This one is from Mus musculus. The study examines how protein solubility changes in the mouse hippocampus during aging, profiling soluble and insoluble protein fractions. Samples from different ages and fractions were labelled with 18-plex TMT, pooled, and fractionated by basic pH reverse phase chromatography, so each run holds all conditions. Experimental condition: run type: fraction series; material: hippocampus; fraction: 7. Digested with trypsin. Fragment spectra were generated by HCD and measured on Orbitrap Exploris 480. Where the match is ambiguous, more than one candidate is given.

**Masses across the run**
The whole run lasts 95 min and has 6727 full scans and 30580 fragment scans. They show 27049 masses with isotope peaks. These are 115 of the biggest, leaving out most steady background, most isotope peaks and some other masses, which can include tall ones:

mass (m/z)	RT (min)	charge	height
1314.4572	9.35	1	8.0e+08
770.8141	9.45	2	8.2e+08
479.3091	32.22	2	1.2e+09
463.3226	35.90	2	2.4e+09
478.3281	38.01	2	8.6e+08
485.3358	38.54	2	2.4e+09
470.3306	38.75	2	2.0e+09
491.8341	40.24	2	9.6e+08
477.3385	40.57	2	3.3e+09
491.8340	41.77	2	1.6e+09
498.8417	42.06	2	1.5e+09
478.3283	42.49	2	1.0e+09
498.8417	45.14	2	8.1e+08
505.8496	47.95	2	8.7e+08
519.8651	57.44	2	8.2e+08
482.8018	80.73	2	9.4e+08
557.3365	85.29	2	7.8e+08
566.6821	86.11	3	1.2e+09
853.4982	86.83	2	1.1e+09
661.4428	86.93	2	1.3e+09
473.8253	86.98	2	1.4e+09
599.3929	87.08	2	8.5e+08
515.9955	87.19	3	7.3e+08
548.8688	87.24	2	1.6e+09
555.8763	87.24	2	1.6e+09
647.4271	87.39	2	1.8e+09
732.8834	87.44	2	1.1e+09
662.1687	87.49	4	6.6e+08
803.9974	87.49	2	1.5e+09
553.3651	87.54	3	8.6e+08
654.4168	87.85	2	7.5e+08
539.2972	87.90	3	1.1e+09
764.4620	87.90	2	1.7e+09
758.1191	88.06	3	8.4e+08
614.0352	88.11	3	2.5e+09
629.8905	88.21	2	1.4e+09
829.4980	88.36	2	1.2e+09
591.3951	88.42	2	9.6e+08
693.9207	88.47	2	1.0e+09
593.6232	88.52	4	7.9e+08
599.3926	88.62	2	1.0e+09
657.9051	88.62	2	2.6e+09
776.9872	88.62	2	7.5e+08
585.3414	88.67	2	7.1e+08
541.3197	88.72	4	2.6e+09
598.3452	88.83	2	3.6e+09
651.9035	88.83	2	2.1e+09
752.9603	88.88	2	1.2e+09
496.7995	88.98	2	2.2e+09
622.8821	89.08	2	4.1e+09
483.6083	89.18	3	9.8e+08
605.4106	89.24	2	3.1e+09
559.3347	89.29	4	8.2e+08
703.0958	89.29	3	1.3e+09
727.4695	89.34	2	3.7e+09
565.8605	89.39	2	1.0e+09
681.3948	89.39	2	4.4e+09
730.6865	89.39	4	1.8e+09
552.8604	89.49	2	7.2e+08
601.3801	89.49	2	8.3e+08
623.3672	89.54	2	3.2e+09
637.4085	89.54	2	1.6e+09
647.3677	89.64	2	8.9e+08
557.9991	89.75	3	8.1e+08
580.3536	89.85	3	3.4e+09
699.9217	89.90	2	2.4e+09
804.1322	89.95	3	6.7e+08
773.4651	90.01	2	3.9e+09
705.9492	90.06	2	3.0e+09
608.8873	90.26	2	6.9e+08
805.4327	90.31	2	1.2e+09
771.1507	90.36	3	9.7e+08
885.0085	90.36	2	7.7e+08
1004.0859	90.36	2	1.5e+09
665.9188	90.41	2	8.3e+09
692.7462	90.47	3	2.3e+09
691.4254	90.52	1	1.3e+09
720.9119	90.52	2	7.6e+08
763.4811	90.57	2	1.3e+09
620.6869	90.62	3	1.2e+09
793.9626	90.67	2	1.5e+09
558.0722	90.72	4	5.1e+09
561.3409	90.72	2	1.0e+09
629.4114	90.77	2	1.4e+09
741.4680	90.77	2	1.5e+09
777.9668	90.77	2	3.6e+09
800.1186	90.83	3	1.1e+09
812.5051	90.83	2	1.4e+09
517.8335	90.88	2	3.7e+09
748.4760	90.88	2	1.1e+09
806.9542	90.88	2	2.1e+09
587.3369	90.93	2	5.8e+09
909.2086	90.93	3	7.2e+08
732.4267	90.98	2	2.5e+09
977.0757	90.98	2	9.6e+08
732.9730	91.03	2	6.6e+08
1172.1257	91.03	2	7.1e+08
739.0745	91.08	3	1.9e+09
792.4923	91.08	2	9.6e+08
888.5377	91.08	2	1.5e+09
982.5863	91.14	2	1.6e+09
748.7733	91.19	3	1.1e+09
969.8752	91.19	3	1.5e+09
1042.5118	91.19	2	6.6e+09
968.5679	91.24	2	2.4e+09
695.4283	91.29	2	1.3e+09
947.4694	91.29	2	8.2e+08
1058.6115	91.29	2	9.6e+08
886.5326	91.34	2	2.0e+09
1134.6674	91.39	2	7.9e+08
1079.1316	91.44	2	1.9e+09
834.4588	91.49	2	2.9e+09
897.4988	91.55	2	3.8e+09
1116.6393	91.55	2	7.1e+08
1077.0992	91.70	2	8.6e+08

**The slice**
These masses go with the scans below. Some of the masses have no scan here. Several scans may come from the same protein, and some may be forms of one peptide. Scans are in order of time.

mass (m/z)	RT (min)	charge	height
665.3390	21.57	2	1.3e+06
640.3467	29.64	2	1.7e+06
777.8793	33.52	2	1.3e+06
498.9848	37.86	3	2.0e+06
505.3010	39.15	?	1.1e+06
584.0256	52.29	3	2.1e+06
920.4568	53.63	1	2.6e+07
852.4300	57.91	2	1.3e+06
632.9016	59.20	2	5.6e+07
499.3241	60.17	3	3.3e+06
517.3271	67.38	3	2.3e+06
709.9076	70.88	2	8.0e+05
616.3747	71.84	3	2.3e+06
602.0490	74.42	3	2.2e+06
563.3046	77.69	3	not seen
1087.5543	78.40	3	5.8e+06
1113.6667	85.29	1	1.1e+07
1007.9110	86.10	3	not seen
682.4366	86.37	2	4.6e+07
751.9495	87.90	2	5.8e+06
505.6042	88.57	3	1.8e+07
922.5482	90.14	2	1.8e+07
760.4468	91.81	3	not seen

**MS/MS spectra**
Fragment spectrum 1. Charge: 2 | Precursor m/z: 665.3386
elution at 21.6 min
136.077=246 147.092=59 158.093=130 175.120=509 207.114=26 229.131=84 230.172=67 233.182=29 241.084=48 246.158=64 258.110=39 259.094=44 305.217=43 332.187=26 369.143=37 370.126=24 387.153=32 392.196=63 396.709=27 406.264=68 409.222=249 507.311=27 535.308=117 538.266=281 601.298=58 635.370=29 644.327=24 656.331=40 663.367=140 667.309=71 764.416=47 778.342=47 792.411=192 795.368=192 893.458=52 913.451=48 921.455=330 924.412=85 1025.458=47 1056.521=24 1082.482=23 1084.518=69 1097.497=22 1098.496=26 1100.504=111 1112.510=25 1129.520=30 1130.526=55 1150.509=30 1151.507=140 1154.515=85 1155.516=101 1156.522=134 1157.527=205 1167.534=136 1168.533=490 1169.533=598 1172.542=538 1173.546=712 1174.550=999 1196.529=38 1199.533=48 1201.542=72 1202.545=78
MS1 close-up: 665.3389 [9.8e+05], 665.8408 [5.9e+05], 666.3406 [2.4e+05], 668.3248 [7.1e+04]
Identified fragments: 136.077 immonium Y | 158.093 y1-17 | 175.120 y1 | 229.131 y2-17 | 246.158 y2 | 305.217 cleaved tag | 369.143 int. EQE-18 | 387.153 int. EQE | 392.196 y3-17 | 406.264 b1 | 409.222 y3 | 507.311 a2 | 535.308 b2 | 538.266 y4 | 635.370 a3 | 656.331 precursor-18^2 | 663.367 b3 | 667.309 y5 | 764.416 a4 | 778.342 y6-17 | 792.411 b4 | 795.368 y6 | 893.458 a5 | 921.455 b5 | 924.412 y7 | 1056.521 a6 | 1084.518 b6
Candidate: (tmtpro)-TEQEEYAR
Match probability: 99%

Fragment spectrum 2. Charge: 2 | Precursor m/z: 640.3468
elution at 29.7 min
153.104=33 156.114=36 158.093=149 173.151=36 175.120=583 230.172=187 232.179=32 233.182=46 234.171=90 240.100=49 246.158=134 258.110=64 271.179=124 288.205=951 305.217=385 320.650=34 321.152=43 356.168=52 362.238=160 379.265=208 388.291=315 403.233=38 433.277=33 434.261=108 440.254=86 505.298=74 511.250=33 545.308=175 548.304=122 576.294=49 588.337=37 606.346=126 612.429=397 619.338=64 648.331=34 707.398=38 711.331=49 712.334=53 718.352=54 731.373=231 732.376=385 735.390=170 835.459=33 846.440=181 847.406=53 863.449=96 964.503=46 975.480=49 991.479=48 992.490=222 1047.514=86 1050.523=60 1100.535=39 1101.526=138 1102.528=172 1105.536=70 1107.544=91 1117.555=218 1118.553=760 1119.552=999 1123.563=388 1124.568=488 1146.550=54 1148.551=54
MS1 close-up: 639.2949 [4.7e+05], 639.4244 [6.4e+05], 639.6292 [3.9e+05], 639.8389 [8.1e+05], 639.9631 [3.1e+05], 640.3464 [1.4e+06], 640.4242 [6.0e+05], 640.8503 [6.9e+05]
Identified fragments: 158.093 y1-17 | 175.120 y1 | 271.179 y2-17 | 288.205 y2 | 305.217 cleaved tag | 434.261 b1 | 505.298 b2 | 545.308 y4 | 588.337 b3-18 | 606.346 b3 | 707.398 a4 | 735.390 b4 | 835.459 a5 | 846.440 y7 | 863.449 b5 | 964.503 a6 | 992.490 b6
Candidate: (tmtpro)-EATEQEIR
Match probability: 99%
Likely also present: (tmtpro)-GADAQEDLR/2 at m/z 639.84, with 403.233 y3 | 433.277 b2 | 548.304 b3 | 619.338 b4 | 731.373 y6

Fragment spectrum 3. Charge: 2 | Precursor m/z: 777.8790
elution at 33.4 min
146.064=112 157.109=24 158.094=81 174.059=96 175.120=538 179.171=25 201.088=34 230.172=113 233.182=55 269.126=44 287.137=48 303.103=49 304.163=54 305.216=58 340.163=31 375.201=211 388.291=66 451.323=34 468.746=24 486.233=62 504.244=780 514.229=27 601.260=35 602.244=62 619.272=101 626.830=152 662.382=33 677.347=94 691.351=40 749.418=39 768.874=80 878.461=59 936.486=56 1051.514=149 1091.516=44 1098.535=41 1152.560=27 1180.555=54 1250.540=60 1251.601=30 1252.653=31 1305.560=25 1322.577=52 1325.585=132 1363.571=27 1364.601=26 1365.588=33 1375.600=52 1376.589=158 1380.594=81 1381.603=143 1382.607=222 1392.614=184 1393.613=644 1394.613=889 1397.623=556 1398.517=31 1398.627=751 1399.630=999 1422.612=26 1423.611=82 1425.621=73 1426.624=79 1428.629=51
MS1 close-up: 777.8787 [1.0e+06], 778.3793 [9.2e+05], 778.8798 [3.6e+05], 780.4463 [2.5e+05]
Identified fragments: 146.064 a1 | 157.109 y1-18 | 158.094 y1-17 | 174.059 b1 | 175.120 y1 | 287.137 y2-17 | 303.103 b2 | 304.163 y2 | 305.216 cleaved tag | 375.201 y3 | 468.746 b5^2 | 486.233 y4-18 | 504.244 y4 | 601.260 y5-18 | 602.244 y5-17 | 619.272 y5 | 626.830 y8^2 | 662.382 int. NK(tmtpro)D | 691.351 y9^2 | 749.418 int. SNK(tmtpro)D | 768.874 precursor-18^2 | 936.486 b5 | 1051.514 b6 | 1152.560 a7 | 1180.555 b7 | 1251.601 b8 | 1252.653 y8
Candidate: (ac)-MESNK(tmtpro)DEAER
Match probability: 99%

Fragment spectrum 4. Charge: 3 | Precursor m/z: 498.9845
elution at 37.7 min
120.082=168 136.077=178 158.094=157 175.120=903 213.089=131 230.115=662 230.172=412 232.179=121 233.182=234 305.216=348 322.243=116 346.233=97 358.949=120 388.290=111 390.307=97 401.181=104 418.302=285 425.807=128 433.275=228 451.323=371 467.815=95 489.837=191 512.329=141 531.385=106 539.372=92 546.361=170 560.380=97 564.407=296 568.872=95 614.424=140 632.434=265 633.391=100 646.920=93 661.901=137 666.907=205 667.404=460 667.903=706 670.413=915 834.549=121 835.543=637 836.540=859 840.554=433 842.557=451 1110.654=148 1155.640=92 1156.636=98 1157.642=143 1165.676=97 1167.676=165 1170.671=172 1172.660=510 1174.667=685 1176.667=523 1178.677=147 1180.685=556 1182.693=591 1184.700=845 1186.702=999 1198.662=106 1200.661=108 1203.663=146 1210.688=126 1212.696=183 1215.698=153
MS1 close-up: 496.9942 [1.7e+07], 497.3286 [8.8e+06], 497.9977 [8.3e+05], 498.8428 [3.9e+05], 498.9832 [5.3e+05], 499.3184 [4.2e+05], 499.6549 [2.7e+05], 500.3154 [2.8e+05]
Identified fragments: 158.094 y1-17 | 175.120 y1 | 305.216 cleaved tag | 390.307 a1 | 401.181 y3-17 | 418.302 b1 | 425.807 b2^2 | 489.837 b3^2 | 539.372 b4^2
Candidate: (tmtpro)-IK(tmtpro)QVNER
Match probability: 90%

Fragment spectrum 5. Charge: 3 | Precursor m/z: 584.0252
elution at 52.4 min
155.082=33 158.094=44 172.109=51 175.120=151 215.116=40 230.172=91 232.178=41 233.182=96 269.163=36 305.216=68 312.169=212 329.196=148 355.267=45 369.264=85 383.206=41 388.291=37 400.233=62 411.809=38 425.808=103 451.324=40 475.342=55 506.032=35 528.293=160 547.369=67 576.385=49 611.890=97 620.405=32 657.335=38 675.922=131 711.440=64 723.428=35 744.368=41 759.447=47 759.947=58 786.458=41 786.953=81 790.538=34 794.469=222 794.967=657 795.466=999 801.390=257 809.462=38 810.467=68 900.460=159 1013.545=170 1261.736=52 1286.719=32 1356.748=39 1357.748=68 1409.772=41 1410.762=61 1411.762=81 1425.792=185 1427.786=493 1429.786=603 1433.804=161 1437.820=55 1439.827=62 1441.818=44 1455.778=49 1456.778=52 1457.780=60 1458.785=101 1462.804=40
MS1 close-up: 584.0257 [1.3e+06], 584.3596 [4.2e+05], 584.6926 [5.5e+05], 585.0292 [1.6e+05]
Identified fragments: 158.094 y1-17 | 175.120 y1 | 215.116 y2-17 | 305.216 cleaved tag | 312.169 y3-17 | 329.196 y3 | 369.264 b1^2 | 383.206 y4-17 | 400.233 y4 | 425.808 b2^2 | 475.342 b3^2 | 528.293 y5 | 547.369 b5^2 | 611.890 b6^2 | 657.335 y6 | 675.922 b7^2 | 711.440 b8^2 | 744.368 y7 | 801.390 y8 | 900.460 y9 | 1013.545 y10
Candidate: (tmtpro)-K(tmtpro)LVGSEQAPGR
Match probability: 99%

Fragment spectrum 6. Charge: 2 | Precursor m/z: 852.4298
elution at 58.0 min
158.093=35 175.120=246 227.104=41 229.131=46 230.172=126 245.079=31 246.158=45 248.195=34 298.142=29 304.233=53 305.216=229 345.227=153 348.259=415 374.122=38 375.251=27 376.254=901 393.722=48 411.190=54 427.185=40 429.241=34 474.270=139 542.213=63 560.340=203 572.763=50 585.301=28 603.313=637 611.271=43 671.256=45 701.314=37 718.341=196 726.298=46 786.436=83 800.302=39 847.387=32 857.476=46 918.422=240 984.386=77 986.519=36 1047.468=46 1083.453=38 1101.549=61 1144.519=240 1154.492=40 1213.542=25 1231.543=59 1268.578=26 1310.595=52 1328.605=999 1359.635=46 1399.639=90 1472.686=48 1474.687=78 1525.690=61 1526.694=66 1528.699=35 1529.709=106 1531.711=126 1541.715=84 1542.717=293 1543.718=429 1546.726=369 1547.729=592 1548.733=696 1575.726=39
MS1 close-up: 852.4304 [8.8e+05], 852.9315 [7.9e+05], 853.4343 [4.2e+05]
Identified fragments: 158.093 y1-17 | 175.120 y1 | 227.104 int. PE | 229.131 y2-17 | 245.079 int. ED | 246.158 y2 | 298.142 int. PEA | 305.216 cleaved tag | 345.227 y3 | 348.259 a1 | 374.122 int. EDE | 376.254 b1 | 411.190 int. PSPE | 427.185 int. PEAE | 474.270 y4 | 542.213 int. PEAED | 560.340 b3 | 572.763 y10^2 | 585.301 y5-18 | 603.313 y5 | 611.271 int. PSPEAE | 671.256 int. PEAEDE | 701.314 y6-17 | 718.341 y6 | 786.436 b5 | 847.387 y7 | 857.476 b6 | 918.422 y8 | 986.519 b7 | 1047.468 y9 | 1101.549 b8 | 1144.519 y10 | 1213.542 y11-18 | 1231.543 y11 | 1310.595 y12-18 | 1328.605 y12 | 1359.635 b10
Candidate: (tmtpro)-APSPEAEDEEVAR
Match probability: 99%

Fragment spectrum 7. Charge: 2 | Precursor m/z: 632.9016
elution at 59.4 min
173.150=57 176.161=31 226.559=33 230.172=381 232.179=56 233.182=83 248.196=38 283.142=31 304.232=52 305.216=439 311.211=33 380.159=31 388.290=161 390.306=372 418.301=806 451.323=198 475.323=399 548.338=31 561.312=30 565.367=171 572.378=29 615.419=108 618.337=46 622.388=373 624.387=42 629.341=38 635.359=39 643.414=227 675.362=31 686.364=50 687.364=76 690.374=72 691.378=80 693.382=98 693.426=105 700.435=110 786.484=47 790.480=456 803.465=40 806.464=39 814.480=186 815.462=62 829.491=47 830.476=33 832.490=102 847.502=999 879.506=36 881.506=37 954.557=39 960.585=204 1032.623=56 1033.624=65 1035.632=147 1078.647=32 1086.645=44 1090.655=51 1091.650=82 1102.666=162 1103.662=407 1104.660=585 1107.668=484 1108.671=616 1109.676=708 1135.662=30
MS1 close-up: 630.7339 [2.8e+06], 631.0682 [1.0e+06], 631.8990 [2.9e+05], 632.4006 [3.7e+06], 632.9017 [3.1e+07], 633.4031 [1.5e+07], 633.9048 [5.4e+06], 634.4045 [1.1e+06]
Identified fragments: 283.142 int. GPAG | 305.216 cleaved tag | 390.306 a1 | 418.301 b1 | 451.323 y1 | 475.323 b2 | 548.338 y2-17 | 565.367 y2 | 572.378 b3 | 615.419 a4 | 622.388 y3 | 624.387 precursor-17^2 | 643.414 b4 | 693.426 y4 | 700.435 b5 | 786.484 a6 | 790.480 y5 | 814.480 b6 | 830.476 y6-17 | 847.502 y6
Candidate: (tmtpro)-LGPAGNK(tmtpro)
Match probability: 99%

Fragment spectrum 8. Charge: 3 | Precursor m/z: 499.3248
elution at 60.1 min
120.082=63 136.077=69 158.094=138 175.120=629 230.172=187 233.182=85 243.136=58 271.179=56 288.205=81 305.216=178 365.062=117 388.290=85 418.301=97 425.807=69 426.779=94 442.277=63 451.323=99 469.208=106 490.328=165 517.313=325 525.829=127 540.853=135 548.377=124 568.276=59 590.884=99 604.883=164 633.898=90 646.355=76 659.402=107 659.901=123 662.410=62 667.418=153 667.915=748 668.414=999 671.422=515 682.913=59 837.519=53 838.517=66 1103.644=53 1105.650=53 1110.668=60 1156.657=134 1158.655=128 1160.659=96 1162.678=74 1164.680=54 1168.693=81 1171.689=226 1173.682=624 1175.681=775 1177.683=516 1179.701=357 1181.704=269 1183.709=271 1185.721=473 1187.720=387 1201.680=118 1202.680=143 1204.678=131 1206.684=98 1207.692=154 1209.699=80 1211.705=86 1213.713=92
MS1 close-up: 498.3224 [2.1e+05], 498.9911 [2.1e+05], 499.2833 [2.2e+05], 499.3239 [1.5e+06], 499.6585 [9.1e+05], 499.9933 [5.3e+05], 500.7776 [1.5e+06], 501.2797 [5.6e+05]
Identified fragments: 158.094 y1-17 | 175.120 y1 | 271.179 y2-17 | 288.205 y2 | 305.216 cleaved tag | 418.301 b1 | 425.807 b2^2 | 490.328 b3^2 | 517.313 y4 | 540.853 b4^2 | 604.883 b5^2 | 646.355 y5
Candidate: (tmtpro)-LK(tmtpro)ETQLR
Match probability: 99%

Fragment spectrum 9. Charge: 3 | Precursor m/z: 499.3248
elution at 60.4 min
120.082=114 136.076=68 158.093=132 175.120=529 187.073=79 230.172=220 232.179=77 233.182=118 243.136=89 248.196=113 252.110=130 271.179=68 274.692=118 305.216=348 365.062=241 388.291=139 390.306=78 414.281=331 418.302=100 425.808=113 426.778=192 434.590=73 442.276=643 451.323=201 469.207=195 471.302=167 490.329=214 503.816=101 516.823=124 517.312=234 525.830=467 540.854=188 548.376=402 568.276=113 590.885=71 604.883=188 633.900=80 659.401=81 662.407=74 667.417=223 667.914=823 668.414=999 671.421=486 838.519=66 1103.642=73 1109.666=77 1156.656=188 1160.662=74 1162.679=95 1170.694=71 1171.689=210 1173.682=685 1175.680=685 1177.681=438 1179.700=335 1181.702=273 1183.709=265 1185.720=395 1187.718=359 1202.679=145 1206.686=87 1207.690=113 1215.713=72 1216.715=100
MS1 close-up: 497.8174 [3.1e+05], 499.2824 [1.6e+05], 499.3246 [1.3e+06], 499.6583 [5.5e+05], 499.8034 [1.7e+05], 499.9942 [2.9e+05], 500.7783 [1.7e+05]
Same precursor as scan 8 and at about the same time. Shared peaks include scan 8's b1, b2^2, b3^2, b4^2, b5^2, y1 and y4.
Identified fragments: 158.093 y1-17 | 175.120 y1 | 271.179 y2-17 | 305.216 cleaved tag | 390.306 a1 | 418.302 b1 | 425.808 b2^2 | 490.329 b3^2 | 517.312 y4 | 540.854 b4^2 | 604.883 b5^2
Candidate: (tmtpro)-LK(tmtpro)ETQLR
Match probability: 90%

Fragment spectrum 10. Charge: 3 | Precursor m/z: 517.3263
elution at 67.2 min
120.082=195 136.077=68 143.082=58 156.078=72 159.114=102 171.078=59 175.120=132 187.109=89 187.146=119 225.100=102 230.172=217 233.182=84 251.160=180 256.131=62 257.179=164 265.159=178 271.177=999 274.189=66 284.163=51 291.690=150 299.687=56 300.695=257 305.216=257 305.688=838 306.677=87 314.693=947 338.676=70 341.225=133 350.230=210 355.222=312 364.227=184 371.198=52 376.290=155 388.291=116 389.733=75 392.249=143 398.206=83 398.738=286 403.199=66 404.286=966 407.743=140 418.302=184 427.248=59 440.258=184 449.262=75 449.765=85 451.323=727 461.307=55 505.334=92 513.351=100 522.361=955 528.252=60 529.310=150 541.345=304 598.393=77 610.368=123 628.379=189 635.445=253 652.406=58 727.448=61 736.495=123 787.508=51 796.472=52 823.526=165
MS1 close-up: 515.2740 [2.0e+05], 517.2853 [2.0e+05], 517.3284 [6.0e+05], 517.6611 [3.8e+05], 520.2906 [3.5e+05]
Identified fragments: 159.114 int. SV-28 | 187.109 int. SV | 225.100 int. HS | 271.177 b2^2 | 305.216 cleaved tag | 305.688 b3-18^2 | 314.693 b3^2 | 355.222 b4-18^2 | 364.227 b4^2 | 376.290 a1 | 398.738 b5-18^2 | 404.286 b1 | 407.743 b5^2 | 449.262 b6-18^2 | 449.765 b6-18^2 isotope | 451.323 y1 | 505.334 y2-17 | 513.351 a2 | 522.361 y2 | 541.345 b2 | 610.368 b3-18 | 628.379 b3 | 635.445 y3 | 727.448 b4 | 736.495 y4 | 796.472 b5-18 | 823.526 y5
Candidate: (tmtpro)-VHSVSTLAK(tmtpro)
Match probability: 99%

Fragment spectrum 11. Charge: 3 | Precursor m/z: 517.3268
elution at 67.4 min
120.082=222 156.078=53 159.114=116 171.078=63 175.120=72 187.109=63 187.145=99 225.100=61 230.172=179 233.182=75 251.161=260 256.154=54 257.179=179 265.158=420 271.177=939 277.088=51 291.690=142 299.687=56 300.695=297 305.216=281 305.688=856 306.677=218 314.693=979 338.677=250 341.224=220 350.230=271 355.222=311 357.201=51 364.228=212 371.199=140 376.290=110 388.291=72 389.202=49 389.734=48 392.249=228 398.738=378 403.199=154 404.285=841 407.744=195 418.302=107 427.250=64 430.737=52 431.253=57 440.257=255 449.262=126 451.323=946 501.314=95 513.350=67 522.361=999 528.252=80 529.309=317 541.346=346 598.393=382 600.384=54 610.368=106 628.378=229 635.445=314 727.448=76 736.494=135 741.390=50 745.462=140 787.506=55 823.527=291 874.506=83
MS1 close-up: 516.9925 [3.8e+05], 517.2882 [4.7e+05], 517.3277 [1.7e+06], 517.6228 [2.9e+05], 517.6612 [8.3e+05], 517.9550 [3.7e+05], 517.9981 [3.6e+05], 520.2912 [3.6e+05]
Same precursor as scan 10 and at about the same time. Recurring here: scan 10's b4, b4^2, b5^2, y1, y2, y3, y4 and y5.
Identified fragments: 159.114 int. SV-28 | 187.109 int. SV | 225.100 int. HS | 271.177 b2^2 | 305.216 cleaved tag | 305.688 b3-18^2 | 314.693 b3^2 | 355.222 b4-18^2 | 364.228 b4^2 | 376.290 a1 | 398.738 b5-18^2 | 404.285 b1 | 407.744 b5^2 | 449.262 b6-18^2 | 451.323 y1 | 513.350 a2 | 522.361 y2 | 541.346 b2 | 600.384 a3 | 610.368 b3-18 | 628.378 b3 | 635.445 y3 | 727.448 b4 | 736.494 y4 | 823.527 y5
Candidate: (tmtpro)-VHSVSTLAK(tmtpro)
Match probability: 99%

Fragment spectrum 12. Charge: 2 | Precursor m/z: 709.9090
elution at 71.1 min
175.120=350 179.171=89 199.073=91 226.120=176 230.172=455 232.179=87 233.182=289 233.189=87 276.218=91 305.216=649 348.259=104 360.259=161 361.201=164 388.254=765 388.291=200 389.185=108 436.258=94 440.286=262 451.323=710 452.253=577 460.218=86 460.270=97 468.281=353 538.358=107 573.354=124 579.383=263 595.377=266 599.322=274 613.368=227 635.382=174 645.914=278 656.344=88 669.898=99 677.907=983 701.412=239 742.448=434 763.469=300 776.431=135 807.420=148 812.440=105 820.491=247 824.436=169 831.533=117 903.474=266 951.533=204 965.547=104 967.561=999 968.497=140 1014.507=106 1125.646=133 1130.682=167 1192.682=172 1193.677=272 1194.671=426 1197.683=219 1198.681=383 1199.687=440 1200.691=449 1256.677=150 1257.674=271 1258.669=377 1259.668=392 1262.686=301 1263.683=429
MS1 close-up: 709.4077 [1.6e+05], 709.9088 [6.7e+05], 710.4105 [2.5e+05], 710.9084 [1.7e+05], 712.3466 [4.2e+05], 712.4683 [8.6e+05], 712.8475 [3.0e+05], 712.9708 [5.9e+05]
Identified fragments: 305.216 cleaved tag | 440.286 a1 | 451.323 y1 | 468.281 b1 | 538.358 y2 | 595.377 y3 | 599.322 b2 | 656.344 b3 | 763.469 y5 | 820.491 y6 | 824.436 b5 | 951.533 y7 | 968.497 b7
Candidate: (tmtpro)-YMGPAGSK(tmtpro)
Match probability: 99%

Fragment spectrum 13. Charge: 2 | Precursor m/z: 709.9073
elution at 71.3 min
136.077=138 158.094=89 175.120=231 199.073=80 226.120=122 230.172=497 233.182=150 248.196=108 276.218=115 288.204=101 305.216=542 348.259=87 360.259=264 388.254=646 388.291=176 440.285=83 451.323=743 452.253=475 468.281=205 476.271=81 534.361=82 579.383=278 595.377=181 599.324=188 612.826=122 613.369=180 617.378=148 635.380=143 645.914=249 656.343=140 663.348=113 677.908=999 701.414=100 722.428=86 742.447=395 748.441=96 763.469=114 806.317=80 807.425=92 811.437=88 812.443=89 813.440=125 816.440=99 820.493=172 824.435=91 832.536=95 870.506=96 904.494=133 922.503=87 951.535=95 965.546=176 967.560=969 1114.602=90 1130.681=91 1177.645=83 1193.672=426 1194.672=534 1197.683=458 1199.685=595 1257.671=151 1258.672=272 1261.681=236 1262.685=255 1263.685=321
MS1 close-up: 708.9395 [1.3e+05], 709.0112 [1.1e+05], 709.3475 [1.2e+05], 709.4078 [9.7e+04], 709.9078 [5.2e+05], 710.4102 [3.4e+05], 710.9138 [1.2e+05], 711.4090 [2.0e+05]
The same precursor as scan 12 and at about the same time. Recurring here: that scan's b2, b3, b5, y1, y3, y5, y6 and y7.
Identified fragments: 136.077 immonium Y | 305.216 cleaved tag | 440.285 a1 | 451.323 y1 | 468.281 b1 | 476.271 y7^2 | 595.377 y3 | 599.324 b2 | 656.343 b3 | 763.469 y5 | 820.493 y6 | 824.435 b5 | 951.535 y7
Candidate: (tmtpro)-YMGPAGSK(tmtpro)
Match probability: 95%

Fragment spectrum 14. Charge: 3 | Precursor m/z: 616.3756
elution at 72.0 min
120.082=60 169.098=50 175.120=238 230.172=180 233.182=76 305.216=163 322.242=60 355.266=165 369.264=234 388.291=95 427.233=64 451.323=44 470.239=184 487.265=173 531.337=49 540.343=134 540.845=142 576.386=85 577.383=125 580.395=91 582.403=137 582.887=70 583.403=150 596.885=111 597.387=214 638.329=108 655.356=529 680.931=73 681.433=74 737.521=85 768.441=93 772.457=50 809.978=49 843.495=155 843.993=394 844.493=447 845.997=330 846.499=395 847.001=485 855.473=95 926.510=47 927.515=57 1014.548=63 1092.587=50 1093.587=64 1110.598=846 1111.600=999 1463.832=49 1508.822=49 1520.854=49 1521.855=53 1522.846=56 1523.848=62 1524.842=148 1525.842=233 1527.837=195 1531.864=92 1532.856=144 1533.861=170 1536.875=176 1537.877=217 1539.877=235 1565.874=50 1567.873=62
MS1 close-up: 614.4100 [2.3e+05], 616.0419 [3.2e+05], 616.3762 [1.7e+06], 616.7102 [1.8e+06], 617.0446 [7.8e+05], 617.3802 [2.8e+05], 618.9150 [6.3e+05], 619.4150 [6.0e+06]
Identified fragments: 175.120 y1 | 305.216 cleaved tag | 369.264 b1^2 | 470.239 y5-17 | 487.265 y5 | 531.337 b5-18^2 | 540.343 b5^2 | 540.845 b5^2 isotope | 596.885 b6^2 | 638.329 y7-17 | 655.356 y7 | 680.931 b8^2 | 681.433 b8^2 isotope | 737.521 b1 | 768.441 y8 | 855.473 y9 | 926.510 y10 | 1092.587 y12-18 | 1093.587 y12-18 isotope | 1110.598 y12 | 1111.600 y12 isotope
Candidate: (tmtpro)-K(tmtpro)PSASLPAPSGAR
Match probability: 99%

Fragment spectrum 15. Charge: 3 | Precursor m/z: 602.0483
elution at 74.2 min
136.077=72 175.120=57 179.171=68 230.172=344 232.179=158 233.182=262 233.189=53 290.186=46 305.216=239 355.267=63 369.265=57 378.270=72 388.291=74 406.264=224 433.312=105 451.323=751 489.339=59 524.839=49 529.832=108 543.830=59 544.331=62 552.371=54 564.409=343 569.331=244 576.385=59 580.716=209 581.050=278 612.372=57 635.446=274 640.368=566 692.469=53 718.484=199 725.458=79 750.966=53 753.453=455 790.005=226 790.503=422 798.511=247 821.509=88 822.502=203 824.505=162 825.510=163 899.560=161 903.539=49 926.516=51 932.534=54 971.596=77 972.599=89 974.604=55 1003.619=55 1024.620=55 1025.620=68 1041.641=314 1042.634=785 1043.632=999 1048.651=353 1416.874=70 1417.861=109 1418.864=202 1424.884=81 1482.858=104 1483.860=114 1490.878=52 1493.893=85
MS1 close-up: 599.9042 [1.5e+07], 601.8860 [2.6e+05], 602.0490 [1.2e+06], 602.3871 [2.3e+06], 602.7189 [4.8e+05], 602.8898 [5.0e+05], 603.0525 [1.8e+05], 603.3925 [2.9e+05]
Identified fragments: 305.216 cleaved tag | 369.265 b1^2 | 433.312 y1-18 | 451.323 y1 | 564.409 y2 | 580.716 precursor-64^3 | 581.050 precursor-64^3 isotope | 692.469 y3 | 821.509 y4 | 1003.619 y6-64
Candidate: (tmtpro)-K(tmtpro)M(ox)VEQLK(tmtpro)
Match probability: 80%

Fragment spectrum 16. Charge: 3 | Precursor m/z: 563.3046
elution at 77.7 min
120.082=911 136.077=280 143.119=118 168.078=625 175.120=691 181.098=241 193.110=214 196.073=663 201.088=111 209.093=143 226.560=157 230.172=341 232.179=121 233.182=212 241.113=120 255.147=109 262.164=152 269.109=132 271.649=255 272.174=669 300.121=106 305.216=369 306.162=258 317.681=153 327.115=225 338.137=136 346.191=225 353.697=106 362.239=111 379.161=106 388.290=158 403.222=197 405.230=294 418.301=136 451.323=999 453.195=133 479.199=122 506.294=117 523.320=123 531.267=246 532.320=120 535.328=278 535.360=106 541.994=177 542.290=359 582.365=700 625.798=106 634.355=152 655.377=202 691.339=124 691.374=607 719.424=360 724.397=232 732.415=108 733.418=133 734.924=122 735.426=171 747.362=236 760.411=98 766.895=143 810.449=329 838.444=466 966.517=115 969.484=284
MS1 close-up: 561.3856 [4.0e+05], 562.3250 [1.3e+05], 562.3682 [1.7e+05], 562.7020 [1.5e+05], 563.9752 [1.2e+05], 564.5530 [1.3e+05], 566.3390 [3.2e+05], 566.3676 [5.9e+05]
Identified fragments: 120.082 immonium F | 305.216 cleaved tag | 451.323 y1 | 506.294 b2 | 582.365 y2 | 634.355 b3 | 691.374 b4 | 719.424 y3 | 810.449 a5 | 838.444 b5 | 969.484 b6
Candidate: (tmtpro)-SNQGFMHMK(tmtpro)
Match probability: 99%

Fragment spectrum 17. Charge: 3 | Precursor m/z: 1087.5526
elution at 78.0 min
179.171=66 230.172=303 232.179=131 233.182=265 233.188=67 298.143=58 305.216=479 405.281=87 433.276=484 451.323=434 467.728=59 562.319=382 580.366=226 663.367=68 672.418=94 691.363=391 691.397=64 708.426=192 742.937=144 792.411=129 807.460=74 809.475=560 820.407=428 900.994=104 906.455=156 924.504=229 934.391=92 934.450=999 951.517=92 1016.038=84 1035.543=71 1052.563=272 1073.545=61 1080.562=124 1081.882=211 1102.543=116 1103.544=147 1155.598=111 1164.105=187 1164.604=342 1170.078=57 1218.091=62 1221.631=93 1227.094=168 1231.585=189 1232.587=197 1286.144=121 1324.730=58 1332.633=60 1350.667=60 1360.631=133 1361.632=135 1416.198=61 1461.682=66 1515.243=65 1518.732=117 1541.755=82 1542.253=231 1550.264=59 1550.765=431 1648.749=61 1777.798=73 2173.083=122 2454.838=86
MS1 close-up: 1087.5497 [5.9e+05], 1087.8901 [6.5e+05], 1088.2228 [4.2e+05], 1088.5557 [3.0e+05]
Identified fragments: 298.143 int. PAE | 305.216 cleaved tag | 405.281 a1 | 433.276 b1 | 451.323 y1 | 562.319 b2 | 580.366 y2 | 663.367 a3 | 691.363 b3 | 691.397 y3-17 | 708.426 y3 | 742.937 y7^2 | 792.411 a4 | 807.460 y8^2 | 809.475 y4 | 820.407 b4 | 906.455 a5 | 924.504 y5 | 934.450 b5 | 1035.543 y6-17 | 1052.563 y6 | 1081.882 precursor-17^3 | 1102.543 b7 | 1103.544 b7 isotope | 1155.598 y15-17^2 | 1164.105 y15^2 | 1164.604 y15^2 isotope | 1231.585 b8 | 1232.587 b8 isotope | 1332.633 b18-17^2 | 1360.631 b9 | 1361.632 b9 isotope | 1461.682 b10
Candidate: (tmtpro)-QEEENPAEETGEEK(tmtpro)QDTQEK(tmtpro)
Match probability: 99%

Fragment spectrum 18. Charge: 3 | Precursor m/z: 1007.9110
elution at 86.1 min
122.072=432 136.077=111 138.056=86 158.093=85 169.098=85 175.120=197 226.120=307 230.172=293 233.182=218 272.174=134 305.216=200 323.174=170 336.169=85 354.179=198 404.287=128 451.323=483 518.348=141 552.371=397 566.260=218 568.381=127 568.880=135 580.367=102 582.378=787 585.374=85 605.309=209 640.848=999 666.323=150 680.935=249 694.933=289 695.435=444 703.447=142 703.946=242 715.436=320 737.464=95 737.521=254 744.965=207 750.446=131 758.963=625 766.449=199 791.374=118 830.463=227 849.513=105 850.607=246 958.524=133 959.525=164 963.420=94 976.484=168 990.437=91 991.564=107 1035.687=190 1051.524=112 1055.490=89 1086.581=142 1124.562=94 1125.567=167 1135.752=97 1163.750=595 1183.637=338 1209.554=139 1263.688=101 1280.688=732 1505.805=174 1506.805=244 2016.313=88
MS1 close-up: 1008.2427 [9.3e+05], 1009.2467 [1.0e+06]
Identified fragments: 136.077 immonium Y | 169.098 int. AP | 226.120 int. QP | 305.216 cleaved tag | 323.174 int. PPQ | 354.179 int. QQP | 451.323 y1 | 518.348 b4^2 | 552.371 y2 | 566.260 int. PPQQD | 582.378 b5^2 | 640.848 y8^2 | 694.933 b7^2 | 695.435 b7^2 isotope | 715.436 y3 | 737.521 b1 | 750.446 b8-17^2 | 758.963 b8^2 | 830.463 y4 | 850.607 b2 | 958.524 y5 | 1035.687 b4 | 1086.581 y6 | 1135.752 a5 | 1163.750 b5 | 1183.637 y7 | 1280.688 y8 | 1505.805 y11 | 1506.805 y11 isotope
Candidate: (tmtpro)-K(tmtpro)IGQQPQQPGAPPQQDYTK(tmtpro)
Match probability: 99%

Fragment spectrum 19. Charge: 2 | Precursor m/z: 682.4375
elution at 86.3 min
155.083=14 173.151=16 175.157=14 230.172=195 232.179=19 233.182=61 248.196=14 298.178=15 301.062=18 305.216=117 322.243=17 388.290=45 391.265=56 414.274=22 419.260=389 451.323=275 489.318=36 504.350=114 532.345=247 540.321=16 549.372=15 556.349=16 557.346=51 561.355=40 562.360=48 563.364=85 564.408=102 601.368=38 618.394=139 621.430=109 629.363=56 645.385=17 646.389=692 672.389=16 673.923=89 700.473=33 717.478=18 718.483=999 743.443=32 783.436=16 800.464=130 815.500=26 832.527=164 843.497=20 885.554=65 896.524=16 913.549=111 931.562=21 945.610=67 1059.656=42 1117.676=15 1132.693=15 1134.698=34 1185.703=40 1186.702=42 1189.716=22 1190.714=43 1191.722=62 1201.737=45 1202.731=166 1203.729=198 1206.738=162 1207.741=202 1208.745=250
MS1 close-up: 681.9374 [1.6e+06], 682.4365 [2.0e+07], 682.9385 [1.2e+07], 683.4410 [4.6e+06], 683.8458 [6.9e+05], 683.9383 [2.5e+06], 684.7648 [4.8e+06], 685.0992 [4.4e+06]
Identified fragments: 155.083 int. PG | 305.216 cleaved tag | 391.265 a1 | 419.260 b1 | 451.323 y1 | 504.350 a2 | 532.345 b2 | 564.408 y2 | 618.394 a3 | 621.430 y3 | 629.363 b3-17 | 646.389 b3 | 673.923 precursor-17^2 | 700.473 y4-18 | 718.483 y4 | 743.443 b4 | 783.436 b5-17 | 800.464 b5 | 815.500 y5-17 | 832.527 y5 | 885.554 a6 | 896.524 b6-17 | 913.549 b6 | 945.610 y6
Candidate: (tmtpro)-NLNPGLK(tmtpro)
Match probability: 99%

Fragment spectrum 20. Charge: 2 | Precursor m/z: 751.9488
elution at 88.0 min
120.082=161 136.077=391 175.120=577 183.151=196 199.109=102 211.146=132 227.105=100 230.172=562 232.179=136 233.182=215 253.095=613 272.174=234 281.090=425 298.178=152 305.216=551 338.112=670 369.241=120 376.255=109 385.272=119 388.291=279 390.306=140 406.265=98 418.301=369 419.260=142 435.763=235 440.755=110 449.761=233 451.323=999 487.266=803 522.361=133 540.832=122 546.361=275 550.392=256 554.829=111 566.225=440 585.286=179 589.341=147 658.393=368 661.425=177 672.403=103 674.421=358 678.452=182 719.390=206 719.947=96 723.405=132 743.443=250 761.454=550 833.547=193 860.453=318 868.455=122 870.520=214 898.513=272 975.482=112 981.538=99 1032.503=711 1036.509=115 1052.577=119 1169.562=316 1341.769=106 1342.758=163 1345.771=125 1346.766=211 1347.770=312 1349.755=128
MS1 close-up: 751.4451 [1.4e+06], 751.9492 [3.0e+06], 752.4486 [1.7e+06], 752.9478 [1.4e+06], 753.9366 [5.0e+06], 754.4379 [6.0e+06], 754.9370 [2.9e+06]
Identified fragments: 120.082 immonium F | 305.216 cleaved tag | 406.265 b1 | 451.323 y1 | 522.361 y2 | 743.443 precursor-17^2 | 868.455 b5 | 981.538 b6 | 1052.577 b7
Candidate: (tmtpro)-TNFNSLAK(tmtpro)
Match probability: 90%

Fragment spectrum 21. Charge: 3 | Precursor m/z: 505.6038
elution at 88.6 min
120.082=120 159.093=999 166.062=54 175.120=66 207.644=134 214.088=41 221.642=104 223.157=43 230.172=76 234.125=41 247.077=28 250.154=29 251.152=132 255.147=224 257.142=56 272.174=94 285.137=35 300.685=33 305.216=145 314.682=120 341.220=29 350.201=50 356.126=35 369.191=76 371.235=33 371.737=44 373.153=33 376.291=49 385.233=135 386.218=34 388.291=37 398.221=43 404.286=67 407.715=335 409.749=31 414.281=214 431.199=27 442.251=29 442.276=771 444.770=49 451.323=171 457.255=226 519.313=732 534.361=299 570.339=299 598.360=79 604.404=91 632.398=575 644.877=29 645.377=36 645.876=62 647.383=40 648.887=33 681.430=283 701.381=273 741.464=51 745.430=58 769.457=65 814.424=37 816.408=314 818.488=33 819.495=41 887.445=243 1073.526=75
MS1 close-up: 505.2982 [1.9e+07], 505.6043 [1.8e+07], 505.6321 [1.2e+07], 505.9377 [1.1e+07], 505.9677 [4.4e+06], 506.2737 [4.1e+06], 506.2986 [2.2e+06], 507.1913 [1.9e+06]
Identified fragments: 159.093 immonium W | 175.120 y1 | 221.642 b1^2 | 247.077 int. DM | 255.147 y2-17 | 272.174 y2 | 305.216 cleaved tag | 314.682 b2^2 | 350.201 b3^2 | 369.191 y3-17 | 373.153 int. WAD | 386.218 y3 | 407.715 b4^2 | 414.281 a1 | 431.199 int. ADML | 442.276 b1 | 457.255 y4 | 570.339 y5 | 701.381 y6 | 814.424 b4 | 816.408 y7 | 887.445 y8 | 1073.526 y9
Candidate: (tmtpro)-HWADMLANPR
Match probability: 99%

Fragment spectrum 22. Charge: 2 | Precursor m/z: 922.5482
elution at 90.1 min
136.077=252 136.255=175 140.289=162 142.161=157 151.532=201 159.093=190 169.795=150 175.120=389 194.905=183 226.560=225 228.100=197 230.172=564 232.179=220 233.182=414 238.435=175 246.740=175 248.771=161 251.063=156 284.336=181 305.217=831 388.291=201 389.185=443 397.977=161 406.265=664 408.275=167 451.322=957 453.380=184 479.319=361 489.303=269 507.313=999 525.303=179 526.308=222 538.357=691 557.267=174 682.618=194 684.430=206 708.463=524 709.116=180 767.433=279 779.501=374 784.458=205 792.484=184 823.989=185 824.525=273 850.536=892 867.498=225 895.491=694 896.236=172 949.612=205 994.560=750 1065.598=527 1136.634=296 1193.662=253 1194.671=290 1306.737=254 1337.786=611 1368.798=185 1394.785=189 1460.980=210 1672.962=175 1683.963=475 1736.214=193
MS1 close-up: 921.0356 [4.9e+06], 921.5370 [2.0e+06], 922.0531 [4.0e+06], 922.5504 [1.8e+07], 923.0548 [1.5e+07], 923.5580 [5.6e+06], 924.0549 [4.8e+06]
Identified fragments: 136.077 immonium Y | 305.217 cleaved tag | 389.185 int. PYQ | 406.265 b1 | 451.322 y1 | 479.319 a2 | 489.303 b2-18 | 507.313 b2 | 538.357 y2 | 708.463 y4 | 767.433 b4 | 779.501 y5 | 850.536 y6 | 867.498 a5 | 895.491 b5 | 949.612 y7 | 994.560 b6 | 1065.598 b7 | 1136.634 b8 | 1193.662 b9 | 1194.671 b9 isotope | 1306.737 b10 | 1337.786 y10
Candidate: (tmtpro)-TTPYQVAAGISK(tmtpro)
Match probability: 99%

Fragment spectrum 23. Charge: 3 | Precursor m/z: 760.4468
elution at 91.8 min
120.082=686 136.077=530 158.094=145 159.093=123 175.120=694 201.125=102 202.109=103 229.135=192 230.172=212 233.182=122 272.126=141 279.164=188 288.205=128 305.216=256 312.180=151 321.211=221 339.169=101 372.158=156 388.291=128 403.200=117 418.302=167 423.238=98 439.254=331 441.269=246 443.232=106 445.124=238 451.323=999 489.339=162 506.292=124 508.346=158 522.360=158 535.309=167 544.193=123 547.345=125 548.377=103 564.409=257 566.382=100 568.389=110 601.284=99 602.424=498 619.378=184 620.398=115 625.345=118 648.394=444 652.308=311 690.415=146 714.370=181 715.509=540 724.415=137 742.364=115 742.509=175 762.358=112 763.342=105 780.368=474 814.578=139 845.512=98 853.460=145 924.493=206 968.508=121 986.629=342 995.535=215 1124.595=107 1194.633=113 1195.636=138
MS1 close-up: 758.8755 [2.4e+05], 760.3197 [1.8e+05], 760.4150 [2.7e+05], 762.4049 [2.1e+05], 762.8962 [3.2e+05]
Identified fragments: 158.094 y1-17 | 175.120 y1 | 272.126 int. VGD | 305.216 cleaved tag | 312.180 y2 | 489.339 b2 | 602.424 b3 | 625.345 y5 | 715.509 b4 | 724.415 y6 | 814.578 b5 | 853.460 y7 | 924.493 y8 | 986.629 b7 | 995.535 y9 | 1194.633 y11 | 1195.636 y11 isotope
Candidate: (tmtpro)-ALLLVGDVAQAAEVAIEHR
Match probability: 98%

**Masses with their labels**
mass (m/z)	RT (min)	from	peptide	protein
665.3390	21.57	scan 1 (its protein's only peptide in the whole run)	(tmtpro)-TEQEEYAR	Tars2 (rests on one peptide)
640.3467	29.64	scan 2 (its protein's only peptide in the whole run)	(tmtpro)-EATEQEIR	Rbm4b (or a close relative) (rests on one peptide)
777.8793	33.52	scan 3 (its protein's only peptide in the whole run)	(ac)-MESNK(tmtpro)DEAER	Dnajb12 (rests on one peptide)
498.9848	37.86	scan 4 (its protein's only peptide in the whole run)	(tmtpro)-IK(tmtpro)QVNER	Osbp (rests on one peptide)
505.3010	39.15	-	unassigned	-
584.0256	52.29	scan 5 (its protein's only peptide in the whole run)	(tmtpro)-K(tmtpro)LVGSEQAPGR	Rabl6 (rests on one peptide)
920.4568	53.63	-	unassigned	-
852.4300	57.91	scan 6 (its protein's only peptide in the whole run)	(tmtpro)-APSPEAEDEEVAR	Rdh13 (rests on one peptide)
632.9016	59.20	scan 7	(tmtpro)-LGPAGNK(tmtpro)	Prkca
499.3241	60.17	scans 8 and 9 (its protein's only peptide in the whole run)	(tmtpro)-LK(tmtpro)ETQLR	Smchd1 (rests on one peptide)
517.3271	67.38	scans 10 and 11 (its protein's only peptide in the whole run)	(tmtpro)-VHSVSTLAK(tmtpro)	Uevld (rests on one peptide)
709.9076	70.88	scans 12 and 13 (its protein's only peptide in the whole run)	(tmtpro)-YMGPAGSK(tmtpro)	Msh2 (rests on one peptide)
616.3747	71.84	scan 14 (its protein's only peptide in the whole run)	(tmtpro)-K(tmtpro)PSASLPAPSGAR	Eml1 (rests on one peptide)
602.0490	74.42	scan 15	(tmtpro)-K(tmtpro)M(ox)VEQLK(tmtpro) (uncertain)	-
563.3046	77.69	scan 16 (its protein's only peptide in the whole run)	(tmtpro)-SNQGFMHMK(tmtpro)	Shb (rests on one peptide)
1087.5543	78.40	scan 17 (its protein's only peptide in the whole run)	(tmtpro)-QEEENPAEETGEEK(tmtpro)QDTQEK(tmtpro)	Ensa (rests on one peptide)
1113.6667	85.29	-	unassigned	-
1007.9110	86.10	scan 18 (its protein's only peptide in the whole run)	(tmtpro)-K(tmtpro)IGQQPQQPGAPPQQDYTK(tmtpro)	Khsrp (rests on one peptide)
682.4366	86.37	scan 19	(tmtpro)-NLNPGLK(tmtpro)	Plcl2
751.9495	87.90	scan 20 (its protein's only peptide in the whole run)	(tmtpro)-TNFNSLAK(tmtpro)	Abhd11 (rests on one peptide)
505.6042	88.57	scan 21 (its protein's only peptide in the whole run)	(tmtpro)-HWADMLANPR	Syt5 (rests on one peptide)
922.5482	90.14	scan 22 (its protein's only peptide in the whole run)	(tmtpro)-TTPYQVAAGISK(tmtpro)	Tars3 (rests on one peptide)
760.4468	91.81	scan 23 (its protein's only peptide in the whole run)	(tmtpro)-ALLLVGDVAQAAEVAIEHR	Vps16 (rests on one peptide)